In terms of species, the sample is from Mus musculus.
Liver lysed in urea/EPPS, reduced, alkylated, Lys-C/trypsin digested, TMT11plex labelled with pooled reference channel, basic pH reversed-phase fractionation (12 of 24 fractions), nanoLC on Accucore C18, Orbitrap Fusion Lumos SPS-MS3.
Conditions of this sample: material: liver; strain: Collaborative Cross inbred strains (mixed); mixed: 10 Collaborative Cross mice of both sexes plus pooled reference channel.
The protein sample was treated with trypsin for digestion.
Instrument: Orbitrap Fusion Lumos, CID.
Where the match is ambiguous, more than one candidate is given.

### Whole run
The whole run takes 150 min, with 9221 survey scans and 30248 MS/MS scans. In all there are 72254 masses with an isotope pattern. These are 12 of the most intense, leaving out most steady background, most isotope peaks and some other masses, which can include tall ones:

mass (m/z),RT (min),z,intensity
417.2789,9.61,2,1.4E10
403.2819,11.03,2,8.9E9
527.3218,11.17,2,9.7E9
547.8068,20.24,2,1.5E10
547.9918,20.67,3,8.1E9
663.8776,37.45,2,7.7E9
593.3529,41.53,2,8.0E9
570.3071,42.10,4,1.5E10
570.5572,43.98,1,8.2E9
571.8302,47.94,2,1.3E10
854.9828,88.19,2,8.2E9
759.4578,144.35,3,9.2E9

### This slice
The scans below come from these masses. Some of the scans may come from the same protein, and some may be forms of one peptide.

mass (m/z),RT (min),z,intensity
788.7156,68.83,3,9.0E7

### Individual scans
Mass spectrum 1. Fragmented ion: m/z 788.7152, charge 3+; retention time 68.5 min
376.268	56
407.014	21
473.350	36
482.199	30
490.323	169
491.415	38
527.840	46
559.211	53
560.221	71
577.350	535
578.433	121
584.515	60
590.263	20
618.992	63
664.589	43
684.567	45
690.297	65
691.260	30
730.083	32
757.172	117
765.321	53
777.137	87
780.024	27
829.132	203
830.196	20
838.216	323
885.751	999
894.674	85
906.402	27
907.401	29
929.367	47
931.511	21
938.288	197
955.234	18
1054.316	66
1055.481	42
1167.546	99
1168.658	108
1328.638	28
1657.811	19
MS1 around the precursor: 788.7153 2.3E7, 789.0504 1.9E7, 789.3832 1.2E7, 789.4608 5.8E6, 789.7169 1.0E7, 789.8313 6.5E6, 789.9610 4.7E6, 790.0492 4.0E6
Interpreted peaks:
y(1) +K[TMT6plex] 376.268
y(2) +N 490.323
y(3) +S 577.350
b(8) 1167.546
Candidate peptides: {"[TMT6plex]-GTEDYC[Carbamidomethyl]VIC[Carbamidomethyl]MDTISNK[TMT6plex]": "90%"}

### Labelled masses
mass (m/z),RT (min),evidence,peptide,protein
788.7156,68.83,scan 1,[TMT6plex]-GTEDYC[Carbamidomethyl]VIC[Carbamidomethyl]MDTISNK[TMT6plex],Dtx3l